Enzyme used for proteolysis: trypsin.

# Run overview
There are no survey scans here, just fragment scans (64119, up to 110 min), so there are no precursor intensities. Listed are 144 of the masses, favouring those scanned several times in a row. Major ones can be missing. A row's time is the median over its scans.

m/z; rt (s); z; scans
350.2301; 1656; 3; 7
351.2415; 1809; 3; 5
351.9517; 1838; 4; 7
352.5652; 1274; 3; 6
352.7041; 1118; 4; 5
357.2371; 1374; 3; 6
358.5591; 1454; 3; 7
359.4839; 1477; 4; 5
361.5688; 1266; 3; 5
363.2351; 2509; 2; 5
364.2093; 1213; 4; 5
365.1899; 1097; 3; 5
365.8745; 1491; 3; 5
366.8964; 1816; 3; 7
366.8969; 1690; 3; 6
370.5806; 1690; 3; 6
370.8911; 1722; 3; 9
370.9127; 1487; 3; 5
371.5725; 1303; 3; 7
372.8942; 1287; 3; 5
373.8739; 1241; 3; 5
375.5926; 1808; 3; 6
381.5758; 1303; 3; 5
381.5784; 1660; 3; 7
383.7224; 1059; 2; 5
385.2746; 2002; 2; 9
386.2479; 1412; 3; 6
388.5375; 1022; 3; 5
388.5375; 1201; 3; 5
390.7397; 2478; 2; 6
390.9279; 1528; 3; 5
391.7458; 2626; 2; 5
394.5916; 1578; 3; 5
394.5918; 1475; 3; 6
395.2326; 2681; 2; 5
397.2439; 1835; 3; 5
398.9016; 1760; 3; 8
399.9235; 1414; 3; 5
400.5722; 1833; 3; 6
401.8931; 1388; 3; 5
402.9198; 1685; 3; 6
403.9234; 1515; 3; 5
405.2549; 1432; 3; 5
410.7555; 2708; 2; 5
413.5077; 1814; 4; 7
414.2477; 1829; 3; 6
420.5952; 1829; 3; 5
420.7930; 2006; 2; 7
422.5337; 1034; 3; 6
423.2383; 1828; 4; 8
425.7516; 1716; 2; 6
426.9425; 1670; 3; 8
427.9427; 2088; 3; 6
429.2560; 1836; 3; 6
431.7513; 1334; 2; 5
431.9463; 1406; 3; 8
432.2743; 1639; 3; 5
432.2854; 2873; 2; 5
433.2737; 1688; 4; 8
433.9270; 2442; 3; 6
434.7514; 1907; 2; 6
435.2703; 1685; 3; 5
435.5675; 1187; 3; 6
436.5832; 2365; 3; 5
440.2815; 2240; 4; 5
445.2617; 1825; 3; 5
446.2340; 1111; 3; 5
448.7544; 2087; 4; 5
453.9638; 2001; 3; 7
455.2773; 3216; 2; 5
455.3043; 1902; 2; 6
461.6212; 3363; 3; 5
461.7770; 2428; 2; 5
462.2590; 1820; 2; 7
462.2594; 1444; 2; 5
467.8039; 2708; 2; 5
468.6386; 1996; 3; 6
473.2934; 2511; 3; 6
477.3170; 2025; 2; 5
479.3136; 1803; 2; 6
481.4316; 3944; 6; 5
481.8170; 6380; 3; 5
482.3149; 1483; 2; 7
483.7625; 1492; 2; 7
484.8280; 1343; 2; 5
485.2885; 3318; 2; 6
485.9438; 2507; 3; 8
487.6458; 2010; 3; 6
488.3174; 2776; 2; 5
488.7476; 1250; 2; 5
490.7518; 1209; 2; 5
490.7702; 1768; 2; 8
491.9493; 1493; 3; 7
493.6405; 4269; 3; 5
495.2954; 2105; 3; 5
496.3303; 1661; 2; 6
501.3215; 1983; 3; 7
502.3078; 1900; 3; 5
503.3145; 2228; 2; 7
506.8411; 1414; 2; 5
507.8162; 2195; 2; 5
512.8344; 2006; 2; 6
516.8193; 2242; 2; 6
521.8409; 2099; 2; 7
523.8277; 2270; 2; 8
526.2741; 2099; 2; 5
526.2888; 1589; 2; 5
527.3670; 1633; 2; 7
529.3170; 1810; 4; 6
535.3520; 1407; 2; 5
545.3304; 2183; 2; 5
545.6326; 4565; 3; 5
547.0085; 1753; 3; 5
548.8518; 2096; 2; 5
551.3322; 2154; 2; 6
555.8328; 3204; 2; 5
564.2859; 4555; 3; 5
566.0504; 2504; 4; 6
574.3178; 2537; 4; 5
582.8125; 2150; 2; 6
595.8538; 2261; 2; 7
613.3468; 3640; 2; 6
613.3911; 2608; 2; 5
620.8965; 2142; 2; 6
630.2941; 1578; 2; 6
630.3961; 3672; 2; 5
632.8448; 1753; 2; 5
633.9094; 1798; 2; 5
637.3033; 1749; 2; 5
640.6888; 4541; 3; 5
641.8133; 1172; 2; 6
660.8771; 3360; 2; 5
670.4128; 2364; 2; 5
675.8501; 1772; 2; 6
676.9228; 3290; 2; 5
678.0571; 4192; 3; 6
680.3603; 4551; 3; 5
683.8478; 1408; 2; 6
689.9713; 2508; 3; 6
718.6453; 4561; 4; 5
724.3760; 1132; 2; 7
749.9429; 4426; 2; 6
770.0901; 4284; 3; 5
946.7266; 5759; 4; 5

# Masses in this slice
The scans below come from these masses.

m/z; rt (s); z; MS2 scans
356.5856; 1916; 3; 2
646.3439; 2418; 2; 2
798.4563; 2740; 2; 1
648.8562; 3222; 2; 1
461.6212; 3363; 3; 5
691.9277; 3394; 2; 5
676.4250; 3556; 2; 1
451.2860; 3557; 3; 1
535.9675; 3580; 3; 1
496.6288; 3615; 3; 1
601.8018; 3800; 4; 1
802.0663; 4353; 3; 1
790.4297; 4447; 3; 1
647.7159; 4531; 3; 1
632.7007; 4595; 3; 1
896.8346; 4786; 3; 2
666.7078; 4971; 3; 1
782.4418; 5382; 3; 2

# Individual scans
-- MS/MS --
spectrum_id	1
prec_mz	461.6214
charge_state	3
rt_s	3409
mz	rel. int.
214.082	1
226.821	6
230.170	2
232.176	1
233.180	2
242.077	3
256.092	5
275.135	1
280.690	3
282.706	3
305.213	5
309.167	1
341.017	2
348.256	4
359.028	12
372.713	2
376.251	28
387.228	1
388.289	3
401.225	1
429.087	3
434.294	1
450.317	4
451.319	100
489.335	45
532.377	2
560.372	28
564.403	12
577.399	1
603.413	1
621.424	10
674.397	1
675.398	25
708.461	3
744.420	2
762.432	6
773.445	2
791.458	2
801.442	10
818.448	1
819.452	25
Ranking:
  [TMTpro]-ALADSGLK[TMTpro] 99%
Fragment assignments: 282.71 [y2 2+] | 305.21 [intact tag] | 348.26 [a1] | 376.25 [b1] | 434.29 [y1-NH3] | 451.32 [y1] | 489.34 [b2] | 532.38 [a3] | 560.37 [b3] | 564.40 [y2] | 603.41 [y3-H2O] | 621.42 [y3] | 675.40 [b4] | 708.46 [y4] | 744.42 [b5-H2O] | 762.43 [b5] | 791.46 [a6] | 801.44 [b6-H2O] | 819.45 [b6]

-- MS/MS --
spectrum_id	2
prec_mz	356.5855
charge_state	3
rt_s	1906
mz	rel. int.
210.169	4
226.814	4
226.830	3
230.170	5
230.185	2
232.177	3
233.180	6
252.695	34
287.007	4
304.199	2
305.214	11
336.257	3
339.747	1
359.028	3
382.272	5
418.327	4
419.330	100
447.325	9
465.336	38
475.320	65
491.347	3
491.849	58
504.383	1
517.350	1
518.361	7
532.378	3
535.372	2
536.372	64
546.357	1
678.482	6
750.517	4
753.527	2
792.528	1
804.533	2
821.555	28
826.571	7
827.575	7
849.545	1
Ranking: no peptide assigned

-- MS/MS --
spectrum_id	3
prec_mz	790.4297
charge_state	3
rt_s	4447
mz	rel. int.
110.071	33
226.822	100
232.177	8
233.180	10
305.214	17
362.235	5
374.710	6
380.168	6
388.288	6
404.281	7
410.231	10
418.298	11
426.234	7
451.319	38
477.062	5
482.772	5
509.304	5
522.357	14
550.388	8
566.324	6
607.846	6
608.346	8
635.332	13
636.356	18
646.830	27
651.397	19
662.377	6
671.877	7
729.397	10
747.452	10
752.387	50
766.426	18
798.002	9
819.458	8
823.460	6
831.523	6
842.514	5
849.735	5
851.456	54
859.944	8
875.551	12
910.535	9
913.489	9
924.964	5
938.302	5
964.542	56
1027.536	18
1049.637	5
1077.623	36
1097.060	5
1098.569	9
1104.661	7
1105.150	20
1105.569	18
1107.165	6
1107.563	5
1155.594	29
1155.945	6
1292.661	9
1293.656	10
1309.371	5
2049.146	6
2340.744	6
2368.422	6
Ranking:
  [TMTpro]-GFGGEVLLHGANFDEAK[TMTpro] 99%
Fragment assignments: 110.07 [immonium H] | 305.21 [intact tag] | 362.24 [b1] | 374.71 [y4-H2O 2+] | 380.17 [HGAN internal] | 451.32 [y1] | 509.30 [b2] | 522.36 [y2] | 566.32 [b3] | 607.85 [b9 2+] | 608.35 [b9 2+ M+1] | 636.36 [b10 2+] | 646.83 [y9 2+] | 651.40 [y3] | 671.88 [b11 2+] | 752.39 [b5] | 766.43 [y4] | 823.46 [a6] | 851.46 [b6] | 859.94 [b14 2+] | 913.49 [y5] | 964.54 [b7] | 1027.54 [y6] | 1049.64 [a8] | 1077.62 [b8] | 1098.57 [y7] | 1155.59 [y8] | 1292.66 [y9] | 1293.66 [y9 M+1]

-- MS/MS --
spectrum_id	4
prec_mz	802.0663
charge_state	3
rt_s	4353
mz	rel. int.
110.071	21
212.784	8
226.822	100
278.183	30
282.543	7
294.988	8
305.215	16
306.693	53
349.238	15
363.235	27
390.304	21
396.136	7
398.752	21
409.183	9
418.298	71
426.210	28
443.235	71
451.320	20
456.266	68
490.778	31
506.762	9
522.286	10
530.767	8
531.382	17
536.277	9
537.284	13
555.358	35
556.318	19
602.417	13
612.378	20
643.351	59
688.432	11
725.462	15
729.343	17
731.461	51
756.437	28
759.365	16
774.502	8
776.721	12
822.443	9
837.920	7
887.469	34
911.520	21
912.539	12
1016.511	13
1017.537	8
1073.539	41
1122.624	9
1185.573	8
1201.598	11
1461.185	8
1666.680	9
Ranking:
  [TMTpro]-IHGLADC[Carbamidomethyl]MQGEMISLPGNR at M+1 98%
Fragment assignments: 110.07 [immonium H] | 278.18 [b2 2+] | 305.22 [intact tag] | 306.69 [b3 2+] | 363.24 [b4 2+] | 390.30 [a1] | 398.75 [b5 2+] | 418.30 [b1] | 426.21 [y4-NH3] | 443.24 [y4] | 456.27 [b6 2+] | 536.28 [b7 2+] | 555.36 [b2] | 556.32 [y5] | 612.38 [b3] | 643.35 [y6] | 725.46 [b4] | 756.44 [y7] | 887.47 [y8] | 911.52 [b6] | 1016.51 [y9] | 1073.54 [y10] | 1201.60 [y11]

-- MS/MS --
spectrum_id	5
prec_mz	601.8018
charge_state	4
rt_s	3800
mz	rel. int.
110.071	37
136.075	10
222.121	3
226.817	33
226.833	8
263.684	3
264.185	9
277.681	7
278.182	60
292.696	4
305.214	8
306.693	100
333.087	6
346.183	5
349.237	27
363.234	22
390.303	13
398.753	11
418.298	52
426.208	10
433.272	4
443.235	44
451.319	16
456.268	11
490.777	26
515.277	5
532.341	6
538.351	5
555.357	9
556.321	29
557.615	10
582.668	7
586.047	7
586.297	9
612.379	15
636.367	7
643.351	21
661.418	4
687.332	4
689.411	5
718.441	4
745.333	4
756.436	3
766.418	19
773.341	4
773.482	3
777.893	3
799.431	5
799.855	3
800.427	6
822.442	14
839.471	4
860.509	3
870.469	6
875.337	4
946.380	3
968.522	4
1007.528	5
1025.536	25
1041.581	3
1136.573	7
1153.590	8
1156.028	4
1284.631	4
Ranking:
  [TMTpro]-IHGLADC[Carbamidomethyl]MQGEMISLPGNR at M+1 98%
Fragment assignments: 110.07 [immonium H] | 222.12 [y4 2+] | 278.18 [b2 2+] | 305.21 [intact tag] | 306.69 [b3 2+] | 346.18 [y3] | 363.23 [b4 2+] | 390.30 [a1] | 398.75 [b5 2+] | 418.30 [b1] | 426.21 [y4-NH3] | 443.24 [y4] | 456.27 [b6 2+] | 555.36 [b2] | 556.32 [y5] | 612.38 [b3] | 643.35 [y6] | 756.44 [y7]

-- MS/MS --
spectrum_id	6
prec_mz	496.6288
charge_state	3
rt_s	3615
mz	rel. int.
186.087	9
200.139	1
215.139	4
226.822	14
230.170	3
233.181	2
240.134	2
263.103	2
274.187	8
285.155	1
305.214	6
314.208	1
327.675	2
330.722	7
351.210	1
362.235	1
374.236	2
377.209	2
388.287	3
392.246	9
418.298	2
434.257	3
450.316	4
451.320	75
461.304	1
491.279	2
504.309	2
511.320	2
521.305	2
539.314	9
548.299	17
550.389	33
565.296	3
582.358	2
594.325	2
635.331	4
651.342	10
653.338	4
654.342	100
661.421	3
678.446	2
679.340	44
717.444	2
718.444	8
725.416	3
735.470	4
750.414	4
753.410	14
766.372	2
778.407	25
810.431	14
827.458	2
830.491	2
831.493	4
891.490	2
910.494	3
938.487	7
Ranking:
  [TMTpro]-SFDVGQVK[TMTpro] 99%
Fragment assignments: 186.09 [GQ internal] | 263.10 [FD internal] | 285.16 [VGQ internal] | 305.21 [intact tag] | 392.25 [b1] | 451.32 [y1] | 511.32 [a2] | 521.31 [b2-H2O] | 539.31 [b2] | 550.39 [y2] | 654.34 [b3] | 661.42 [y3-NH3] | 678.45 [y3] | 718.44 [y4-NH3] | 725.42 [a4] | 735.47 [y4] | 753.41 [b4] | 810.43 [b5] | 910.49 [a6] | 938.49 [b6]

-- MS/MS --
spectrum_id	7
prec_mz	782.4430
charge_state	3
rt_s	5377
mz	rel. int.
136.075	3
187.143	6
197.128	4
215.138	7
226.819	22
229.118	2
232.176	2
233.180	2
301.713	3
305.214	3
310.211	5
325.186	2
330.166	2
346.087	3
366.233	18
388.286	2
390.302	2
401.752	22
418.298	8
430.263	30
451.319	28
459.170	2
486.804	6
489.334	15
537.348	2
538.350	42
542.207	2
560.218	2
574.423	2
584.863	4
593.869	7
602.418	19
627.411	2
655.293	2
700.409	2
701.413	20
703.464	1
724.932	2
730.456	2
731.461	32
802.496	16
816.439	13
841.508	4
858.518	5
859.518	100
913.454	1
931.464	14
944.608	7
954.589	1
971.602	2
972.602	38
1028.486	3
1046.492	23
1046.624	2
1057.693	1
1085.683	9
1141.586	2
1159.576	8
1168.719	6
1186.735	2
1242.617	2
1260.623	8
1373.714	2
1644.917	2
Ranking:
  [TMTpro]-LALEAGLLTLDDDYSK[TMTpro] 99%
Fragment assignments: 136.08 [immonium Y] | 187.14 [LT-CO internal] | 197.13 [LT-H2O internal] | 215.14 [LT internal] | 229.12 [LD internal] | 305.21 [intact tag] | 330.17 [TLD internal] | 346.09 [DDD internal] | 390.30 [a1] | 418.30 [b1] | 451.32 [y1] | 459.17 [LDDD internal] | 489.33 [b2] | 538.35 [y2] | 574.42 [a3] | 602.42 [b3] | 701.41 [y3] | 703.46 [a4] | 731.46 [b4] | 802.50 [b5] | 816.44 [y4] | 841.51 [b6-H2O] | 859.52 [b6] | 913.45 [y5-H2O] | 931.46 [y5] | 944.61 [a7] | 954.59 [b7-H2O] | 972.60 [b7] | 1028.49 [y6-H2O] | 1046.49 [y6] | 1057.69 [a8] | 1085.68 [b8] | 1159.58 [y7] | 1168.72 [b9-H2O] | 1186.74 [b9] | 1242.62 [y8-H2O] | 1260.62 [y8] | 1373.71 [y9]

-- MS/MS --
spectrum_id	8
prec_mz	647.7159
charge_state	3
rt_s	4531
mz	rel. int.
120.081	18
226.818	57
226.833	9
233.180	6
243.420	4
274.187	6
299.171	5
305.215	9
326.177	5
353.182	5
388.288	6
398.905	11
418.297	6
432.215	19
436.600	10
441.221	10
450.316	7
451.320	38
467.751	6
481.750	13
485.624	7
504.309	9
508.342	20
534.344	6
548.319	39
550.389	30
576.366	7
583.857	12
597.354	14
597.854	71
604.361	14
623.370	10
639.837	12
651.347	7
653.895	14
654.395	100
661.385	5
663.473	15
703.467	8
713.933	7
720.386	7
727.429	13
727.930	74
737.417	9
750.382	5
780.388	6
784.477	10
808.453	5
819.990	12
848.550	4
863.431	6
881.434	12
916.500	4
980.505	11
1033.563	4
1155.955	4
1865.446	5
Ranking:
  [TMTpro]-QAM[Oxidation]ETVINALVK[TMTpro] 99%
Fragment assignments: 305.22 [intact tag] | 451.32 [y1] | 504.31 [b2] | 550.39 [y2] | 651.35 [b3] | 663.47 [y3] | 780.39 [b4] | 848.55 [y5] | 863.43 [b5-H2O] | 881.43 [b5] | 916.50 [b6-CH4SO] | 980.51 [b6]

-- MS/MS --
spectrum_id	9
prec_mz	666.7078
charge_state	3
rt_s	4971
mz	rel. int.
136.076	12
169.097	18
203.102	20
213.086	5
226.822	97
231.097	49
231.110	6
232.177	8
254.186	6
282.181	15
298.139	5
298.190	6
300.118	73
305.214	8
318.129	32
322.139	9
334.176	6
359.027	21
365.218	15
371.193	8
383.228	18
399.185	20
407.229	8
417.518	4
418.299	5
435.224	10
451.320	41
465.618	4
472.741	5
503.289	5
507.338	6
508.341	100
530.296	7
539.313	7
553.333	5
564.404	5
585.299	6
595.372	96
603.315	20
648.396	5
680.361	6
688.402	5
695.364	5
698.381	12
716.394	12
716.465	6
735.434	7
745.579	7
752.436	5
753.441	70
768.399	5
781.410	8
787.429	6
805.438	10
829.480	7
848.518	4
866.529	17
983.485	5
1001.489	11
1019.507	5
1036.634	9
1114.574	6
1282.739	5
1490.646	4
Ranking:
  TESVPAITYGLLSASGK[TMTpro] 99%
Fragment assignments: 136.08 [immonium Y] | 169.10 [PA internal] | 203.10 [a2] | 213.09 [b2-H2O] | 231.10 [b2] | 282.18 [PAI internal] | 298.19 [y3 2+] | 300.12 [b3-H2O] | 305.21 [intact tag] | 318.13 [b3] | 322.14 [TYG internal] | 334.18 [YGL internal] | 383.23 [PAIT internal] | 399.19 [b4-H2O] | 435.22 [ITYG internal] | 451.32 [y1] | 508.34 [y2] | 595.37 [y3] | 603.32 [PAITYG internal] | 648.40 [y4-H2O] | 680.36 [b7-H2O] | 698.38 [b7] | 735.43 [y5-H2O] | 753.44 [y5] | 781.41 [b8-H2O] | 848.52 [y6-H2O] | 866.53 [y6] | 1001.49 [b10-H2O] | 1019.51 [b10] | 1036.63 [y8] | 1114.57 [b11-H2O] | 1282.74 [y10-H2O]

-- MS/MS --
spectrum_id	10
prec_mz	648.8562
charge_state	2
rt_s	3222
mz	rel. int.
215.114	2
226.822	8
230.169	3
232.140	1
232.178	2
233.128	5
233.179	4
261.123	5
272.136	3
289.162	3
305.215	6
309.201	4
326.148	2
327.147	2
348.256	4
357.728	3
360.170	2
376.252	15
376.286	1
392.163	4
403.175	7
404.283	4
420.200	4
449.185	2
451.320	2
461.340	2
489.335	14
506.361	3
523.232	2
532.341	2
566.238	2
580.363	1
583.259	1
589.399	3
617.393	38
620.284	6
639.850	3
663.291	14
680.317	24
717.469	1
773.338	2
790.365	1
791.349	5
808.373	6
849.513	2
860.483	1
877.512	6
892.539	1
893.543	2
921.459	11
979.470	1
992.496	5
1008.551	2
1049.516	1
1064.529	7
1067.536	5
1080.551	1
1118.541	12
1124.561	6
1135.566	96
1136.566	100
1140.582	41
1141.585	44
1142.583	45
Ranking:
  [TMTpro]-ALQPYMGGR 99%
Fragment assignments: 215.11 [y2-NH3] | 232.14 [y2] | 272.14 [y3-NH3] | 289.16 [y3] | 305.22 [intact tag] | 348.26 [a1] | 376.25 [b1] | 392.16 [PYM internal] | 403.18 [y4-NH3] | 420.20 [y4] | 449.19 [PYMG internal] | 461.34 [a2] | 489.34 [b2] | 566.24 [y5-NH3] | 583.26 [y5] | 589.40 [a3] | 617.39 [b3] | 639.85 [parent-H2O 2+] | 663.29 [y6-NH3] | 680.32 [y6] | 791.35 [y7-NH3] | 808.37 [y7] | 849.51 [a5] | 860.48 [b5-NH3] | 877.51 [b5] | 921.46 [y8] | 1008.55 [b6]

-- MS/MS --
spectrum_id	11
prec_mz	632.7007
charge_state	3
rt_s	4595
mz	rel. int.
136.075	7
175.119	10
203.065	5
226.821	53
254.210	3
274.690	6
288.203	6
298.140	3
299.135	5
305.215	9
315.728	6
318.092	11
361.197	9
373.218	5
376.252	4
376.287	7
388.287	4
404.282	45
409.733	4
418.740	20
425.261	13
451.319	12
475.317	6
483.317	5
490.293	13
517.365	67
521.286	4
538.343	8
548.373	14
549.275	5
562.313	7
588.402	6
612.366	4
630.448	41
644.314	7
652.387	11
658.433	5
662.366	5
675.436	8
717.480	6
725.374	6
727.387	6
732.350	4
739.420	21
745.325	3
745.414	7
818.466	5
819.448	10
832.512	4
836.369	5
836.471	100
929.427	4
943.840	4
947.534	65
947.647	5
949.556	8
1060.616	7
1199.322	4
Ranking:
  [TMTpro]-VLLSDDLPSNIHLR 99%
Fragment assignments: 175.12 [y1] | 203.07 [SD internal] | 288.20 [y2] | 299.14 [PSN internal] | 305.22 [intact tag] | 318.09 [SDD internal] | 376.29 [a1] | 404.28 [b1] | 409.73 [y7-H2O 2+] | 418.74 [y7 2+] | 425.26 [y3] | 517.37 [b2] | 538.34 [y4] | 549.28 [PSNIH internal] | 630.45 [b3] | 652.39 [y5] | 717.48 [b4] | 739.42 [y6] | 818.47 [y7-H2O] | 819.45 [y7-NH3] | 832.51 [b5] | 836.47 [y7] | 947.53 [b6] | 949.56 [y8] | 1060.62 [b7]

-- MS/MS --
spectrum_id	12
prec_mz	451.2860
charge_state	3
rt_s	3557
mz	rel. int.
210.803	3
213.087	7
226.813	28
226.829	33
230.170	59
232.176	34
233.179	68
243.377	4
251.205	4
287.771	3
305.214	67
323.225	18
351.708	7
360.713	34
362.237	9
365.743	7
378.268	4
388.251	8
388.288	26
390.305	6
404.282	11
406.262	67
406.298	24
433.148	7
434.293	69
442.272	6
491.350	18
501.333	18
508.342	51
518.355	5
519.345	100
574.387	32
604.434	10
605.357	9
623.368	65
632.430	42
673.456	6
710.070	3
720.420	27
Ranking:
  [TMTpro]-TILPDGK[TMTpro] 99%
Fragment assignments: 213.09 [PD internal] | 305.21 [intact tag] | 351.71 [y4-H2O 2+] | 360.71 [y4 2+] | 378.27 [a1] | 406.26 [b1] | 434.29 [y1-NH3] | 491.35 [a2] | 501.33 [b2-H2O] | 508.34 [y2] | 519.35 [b2] | 604.43 [a3] | 605.36 [y3-H2O] | 623.37 [y3] | 632.43 [b3] | 720.42 [y4]

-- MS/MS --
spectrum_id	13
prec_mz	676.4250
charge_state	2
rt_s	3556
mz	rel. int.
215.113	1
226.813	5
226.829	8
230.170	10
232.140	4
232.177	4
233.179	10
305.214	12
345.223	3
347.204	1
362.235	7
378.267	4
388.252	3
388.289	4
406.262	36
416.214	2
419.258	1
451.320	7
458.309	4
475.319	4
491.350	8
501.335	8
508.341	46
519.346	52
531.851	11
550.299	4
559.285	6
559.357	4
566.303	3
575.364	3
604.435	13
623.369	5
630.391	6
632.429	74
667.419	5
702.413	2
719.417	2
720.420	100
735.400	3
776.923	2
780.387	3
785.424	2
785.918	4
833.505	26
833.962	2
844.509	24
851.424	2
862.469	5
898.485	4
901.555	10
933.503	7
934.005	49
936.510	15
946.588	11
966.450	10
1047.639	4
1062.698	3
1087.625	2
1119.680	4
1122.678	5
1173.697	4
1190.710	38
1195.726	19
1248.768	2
The same neutral mass as scan 12, in a different charge state and at about the same time. The peaks in common include scan 12's b1, b2, b3, y2, y3 and y4.
Ranking:
  [TMTpro]-TILPDGK[TMTpro] 99%
Fragment assignments: 305.21 [intact tag] | 378.27 [a1] | 406.26 [b1] | 451.32 [y1] | 491.35 [a2] | 501.34 [b2-H2O] | 508.34 [y2] | 519.35 [b2] | 604.44 [a3] | 623.37 [y3] | 632.43 [b3] | 667.42 [parent-H2O 2+] | 702.41 [y4-H2O] | 720.42 [y4] | 833.51 [y5] | 844.51 [b5] | 946.59 [y6]
Likely co-fragmented peptide: [TMTpro]-GGMTEADK[TMTpro]ATLLGR (3+, m/z 676.72): 232.14 [y2] | 345.22 [y3] | 419.26 [b2] | 458.31 [y4] | 550.30 [b3] | 559.36 [y5] | 630.39 [y6] | 780.39 [b5] | 851.42 [b6] | 966.45 [b7] | 1062.70 [y7]

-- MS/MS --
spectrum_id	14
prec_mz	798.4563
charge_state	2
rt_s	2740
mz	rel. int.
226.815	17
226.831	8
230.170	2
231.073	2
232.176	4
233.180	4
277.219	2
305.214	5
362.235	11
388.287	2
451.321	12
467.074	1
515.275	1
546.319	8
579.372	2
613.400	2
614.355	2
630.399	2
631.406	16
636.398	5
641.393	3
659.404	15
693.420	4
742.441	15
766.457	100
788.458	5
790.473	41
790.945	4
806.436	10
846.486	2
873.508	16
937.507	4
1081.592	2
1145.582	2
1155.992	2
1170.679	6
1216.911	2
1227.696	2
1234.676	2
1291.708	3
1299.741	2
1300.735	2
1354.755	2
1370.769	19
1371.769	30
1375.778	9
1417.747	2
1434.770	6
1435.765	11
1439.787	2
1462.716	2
Ranking:
  [TMTpro]-GPSIM[Oxidation]PGGQK[TMTpro] 99%
Fragment assignments: 305.21 [intact tag] | 362.24 [b1] | 451.32 [y1] | 546.32 [b3] | 579.37 [y2] | 631.41 [a4] | 636.40 [y3] | 641.39 [b4-H2O] | 659.40 [b4] | 693.42 [y4] | 742.44 [b5-CH4SO] | 766.46 [parent-CH4SO 2+] | 790.47 [y5] | 806.44 [b5] | 873.51 [y6-CH4SO] | 937.51 [y6] | 1081.59 [b9-CH4SO] | 1145.58 [b9] | 1170.68 [y9-CH4SO] | 1234.68 [y9]

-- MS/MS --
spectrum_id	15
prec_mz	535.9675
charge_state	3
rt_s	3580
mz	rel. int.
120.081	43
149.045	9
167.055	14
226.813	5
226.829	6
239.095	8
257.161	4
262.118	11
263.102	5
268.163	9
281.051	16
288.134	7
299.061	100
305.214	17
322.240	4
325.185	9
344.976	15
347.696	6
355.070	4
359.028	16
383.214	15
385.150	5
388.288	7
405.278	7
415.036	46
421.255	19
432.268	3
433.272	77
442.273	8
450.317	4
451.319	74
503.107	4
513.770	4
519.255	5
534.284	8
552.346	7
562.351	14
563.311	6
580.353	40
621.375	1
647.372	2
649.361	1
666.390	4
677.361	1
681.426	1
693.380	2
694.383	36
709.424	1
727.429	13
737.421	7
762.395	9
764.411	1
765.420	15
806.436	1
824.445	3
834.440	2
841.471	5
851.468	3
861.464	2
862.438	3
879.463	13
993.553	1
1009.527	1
Ranking:
  [TMTpro]-QFNANFEK[TMTpro] 99%
Fragment assignments: 120.08 [immonium F] | 262.12 [FN internal] | 305.21 [intact tag] | 405.28 [a1] | 433.27 [b1] | 451.32 [y1] | 552.35 [a2] | 562.35 [y2-H2O] | 563.31 [b2-NH3] | 666.39 [a3] | 677.36 [b3-NH3] | 694.38 [b3] | 709.42 [y3-H2O] | 727.43 [y3] | 737.42 [a4] | 765.42 [b4] | 824.45 [y4-NH3] | 841.47 [y4] | 851.47 [a5] | 862.44 [b5-NH3] | 879.46 [b5] | 1009.53 [y6-NH3]

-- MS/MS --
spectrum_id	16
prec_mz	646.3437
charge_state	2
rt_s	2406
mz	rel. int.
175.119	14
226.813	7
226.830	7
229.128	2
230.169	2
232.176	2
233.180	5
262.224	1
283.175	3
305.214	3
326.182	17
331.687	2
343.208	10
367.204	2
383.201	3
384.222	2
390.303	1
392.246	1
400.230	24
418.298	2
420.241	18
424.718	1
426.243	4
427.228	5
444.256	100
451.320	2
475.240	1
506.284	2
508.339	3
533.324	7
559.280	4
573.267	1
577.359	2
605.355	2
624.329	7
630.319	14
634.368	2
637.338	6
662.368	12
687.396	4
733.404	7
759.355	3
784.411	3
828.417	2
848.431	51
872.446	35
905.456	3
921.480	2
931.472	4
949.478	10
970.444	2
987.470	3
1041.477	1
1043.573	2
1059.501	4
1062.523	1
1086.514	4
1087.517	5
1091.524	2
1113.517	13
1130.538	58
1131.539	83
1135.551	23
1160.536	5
Ranking:
  [TMTpro]-DIEADTPAR 99%
Fragment assignments: 175.12 [y1] | 229.13 [y2-NH3] | 305.21 [intact tag] | 326.18 [y3-NH3] | 343.21 [y3] | 392.25 [a1] | 420.24 [b1] | 426.24 [y4-H2O] | 427.23 [y4-NH3] | 444.26 [y4] | 533.32 [b2] | 559.28 [y5] | 630.32 [y6] | 634.37 [a3] | 637.34 [parent-H2O 2+] | 662.37 [b3] | 733.40 [b4] | 759.36 [y7] | 848.43 [b5] | 872.45 [y8] | 921.48 [a6] | 931.47 [b6-H2O] | 949.48 [b6]

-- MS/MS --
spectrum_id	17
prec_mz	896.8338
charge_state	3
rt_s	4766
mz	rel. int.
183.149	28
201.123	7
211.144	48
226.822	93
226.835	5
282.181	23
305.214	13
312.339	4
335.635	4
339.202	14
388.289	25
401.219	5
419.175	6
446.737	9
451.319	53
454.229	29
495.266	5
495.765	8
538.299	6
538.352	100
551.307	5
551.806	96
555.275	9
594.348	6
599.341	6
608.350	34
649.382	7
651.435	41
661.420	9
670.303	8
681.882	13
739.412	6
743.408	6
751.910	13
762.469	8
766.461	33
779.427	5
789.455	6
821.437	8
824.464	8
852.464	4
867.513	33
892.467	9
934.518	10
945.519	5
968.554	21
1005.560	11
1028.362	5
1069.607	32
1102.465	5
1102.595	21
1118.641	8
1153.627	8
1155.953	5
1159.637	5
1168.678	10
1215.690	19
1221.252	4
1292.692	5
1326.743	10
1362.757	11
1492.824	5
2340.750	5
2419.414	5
Ranking: none found

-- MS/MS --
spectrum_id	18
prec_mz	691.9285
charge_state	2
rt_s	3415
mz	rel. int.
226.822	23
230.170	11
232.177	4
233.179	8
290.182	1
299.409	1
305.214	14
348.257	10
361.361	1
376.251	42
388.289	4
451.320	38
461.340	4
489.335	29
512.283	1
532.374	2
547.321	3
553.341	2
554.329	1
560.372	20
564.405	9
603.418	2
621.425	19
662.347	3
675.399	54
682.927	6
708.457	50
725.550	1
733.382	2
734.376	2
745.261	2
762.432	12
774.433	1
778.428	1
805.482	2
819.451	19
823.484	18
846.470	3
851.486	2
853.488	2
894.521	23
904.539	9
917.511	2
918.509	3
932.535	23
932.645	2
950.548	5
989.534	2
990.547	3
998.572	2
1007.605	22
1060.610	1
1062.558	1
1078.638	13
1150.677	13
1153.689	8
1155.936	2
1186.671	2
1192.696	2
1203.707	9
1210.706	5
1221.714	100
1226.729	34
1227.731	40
The same neutral mass as scan 1, in a different charge state and at about the same time. The peaks in common include scan 1's b3, b4, b5, b6, y1, y2, y3 and y4.
Ranking:
  [TMTpro]-ALADSGLK[TMTpro] 99%
Fragment assignments: 305.21 [intact tag] | 348.26 [a1] | 376.25 [b1] | 451.32 [y1] | 461.34 [a2] | 489.34 [b2] | 532.37 [a3] | 560.37 [b3] | 564.41 [y2] | 603.42 [y3-H2O] | 621.43 [y3] | 675.40 [b4] | 682.93 [parent-H2O 2+] | 708.46 [y4] | 762.43 [b5] | 819.45 [b6] | 823.48 [y5] | 894.52 [y6] | 904.54 [a7] | 932.54 [b7] | 1007.61 [y7]

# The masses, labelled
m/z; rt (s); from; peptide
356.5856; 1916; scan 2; no label
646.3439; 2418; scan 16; [TMTpro]-DIEADTPAR
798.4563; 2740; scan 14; [TMTpro]-GPSIM[Oxidation]PGGQK[TMTpro]
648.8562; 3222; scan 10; [TMTpro]-ALQPYMGGR
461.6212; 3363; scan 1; [TMTpro]-ALADSGLK[TMTpro]
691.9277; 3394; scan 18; [TMTpro]-ALADSGLK[TMTpro]
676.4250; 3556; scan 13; [TMTpro]-TILPDGK[TMTpro]
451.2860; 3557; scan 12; [TMTpro]-TILPDGK[TMTpro]
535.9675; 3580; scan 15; [TMTpro]-QFNANFEK[TMTpro]
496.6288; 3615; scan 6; [TMTpro]-SFDVGQVK[TMTpro]
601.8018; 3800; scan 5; [TMTpro]-IHGLADC[Carbamidomethyl]MQGEMISLPGNR at M+1
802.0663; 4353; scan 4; [TMTpro]-IHGLADC[Carbamidomethyl]MQGEMISLPGNR at M+1
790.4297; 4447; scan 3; [TMTpro]-GFGGEVLLHGANFDEAK[TMTpro]
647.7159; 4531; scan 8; [TMTpro]-QAM[Oxidation]ETVINALVK[TMTpro]
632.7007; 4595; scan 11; [TMTpro]-VLLSDDLPSNIHLR
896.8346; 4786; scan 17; no label
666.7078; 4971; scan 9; TESVPAITYGLLSASGK[TMTpro]
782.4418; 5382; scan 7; [TMTpro]-LALEAGLLTLDDDYSK[TMTpro]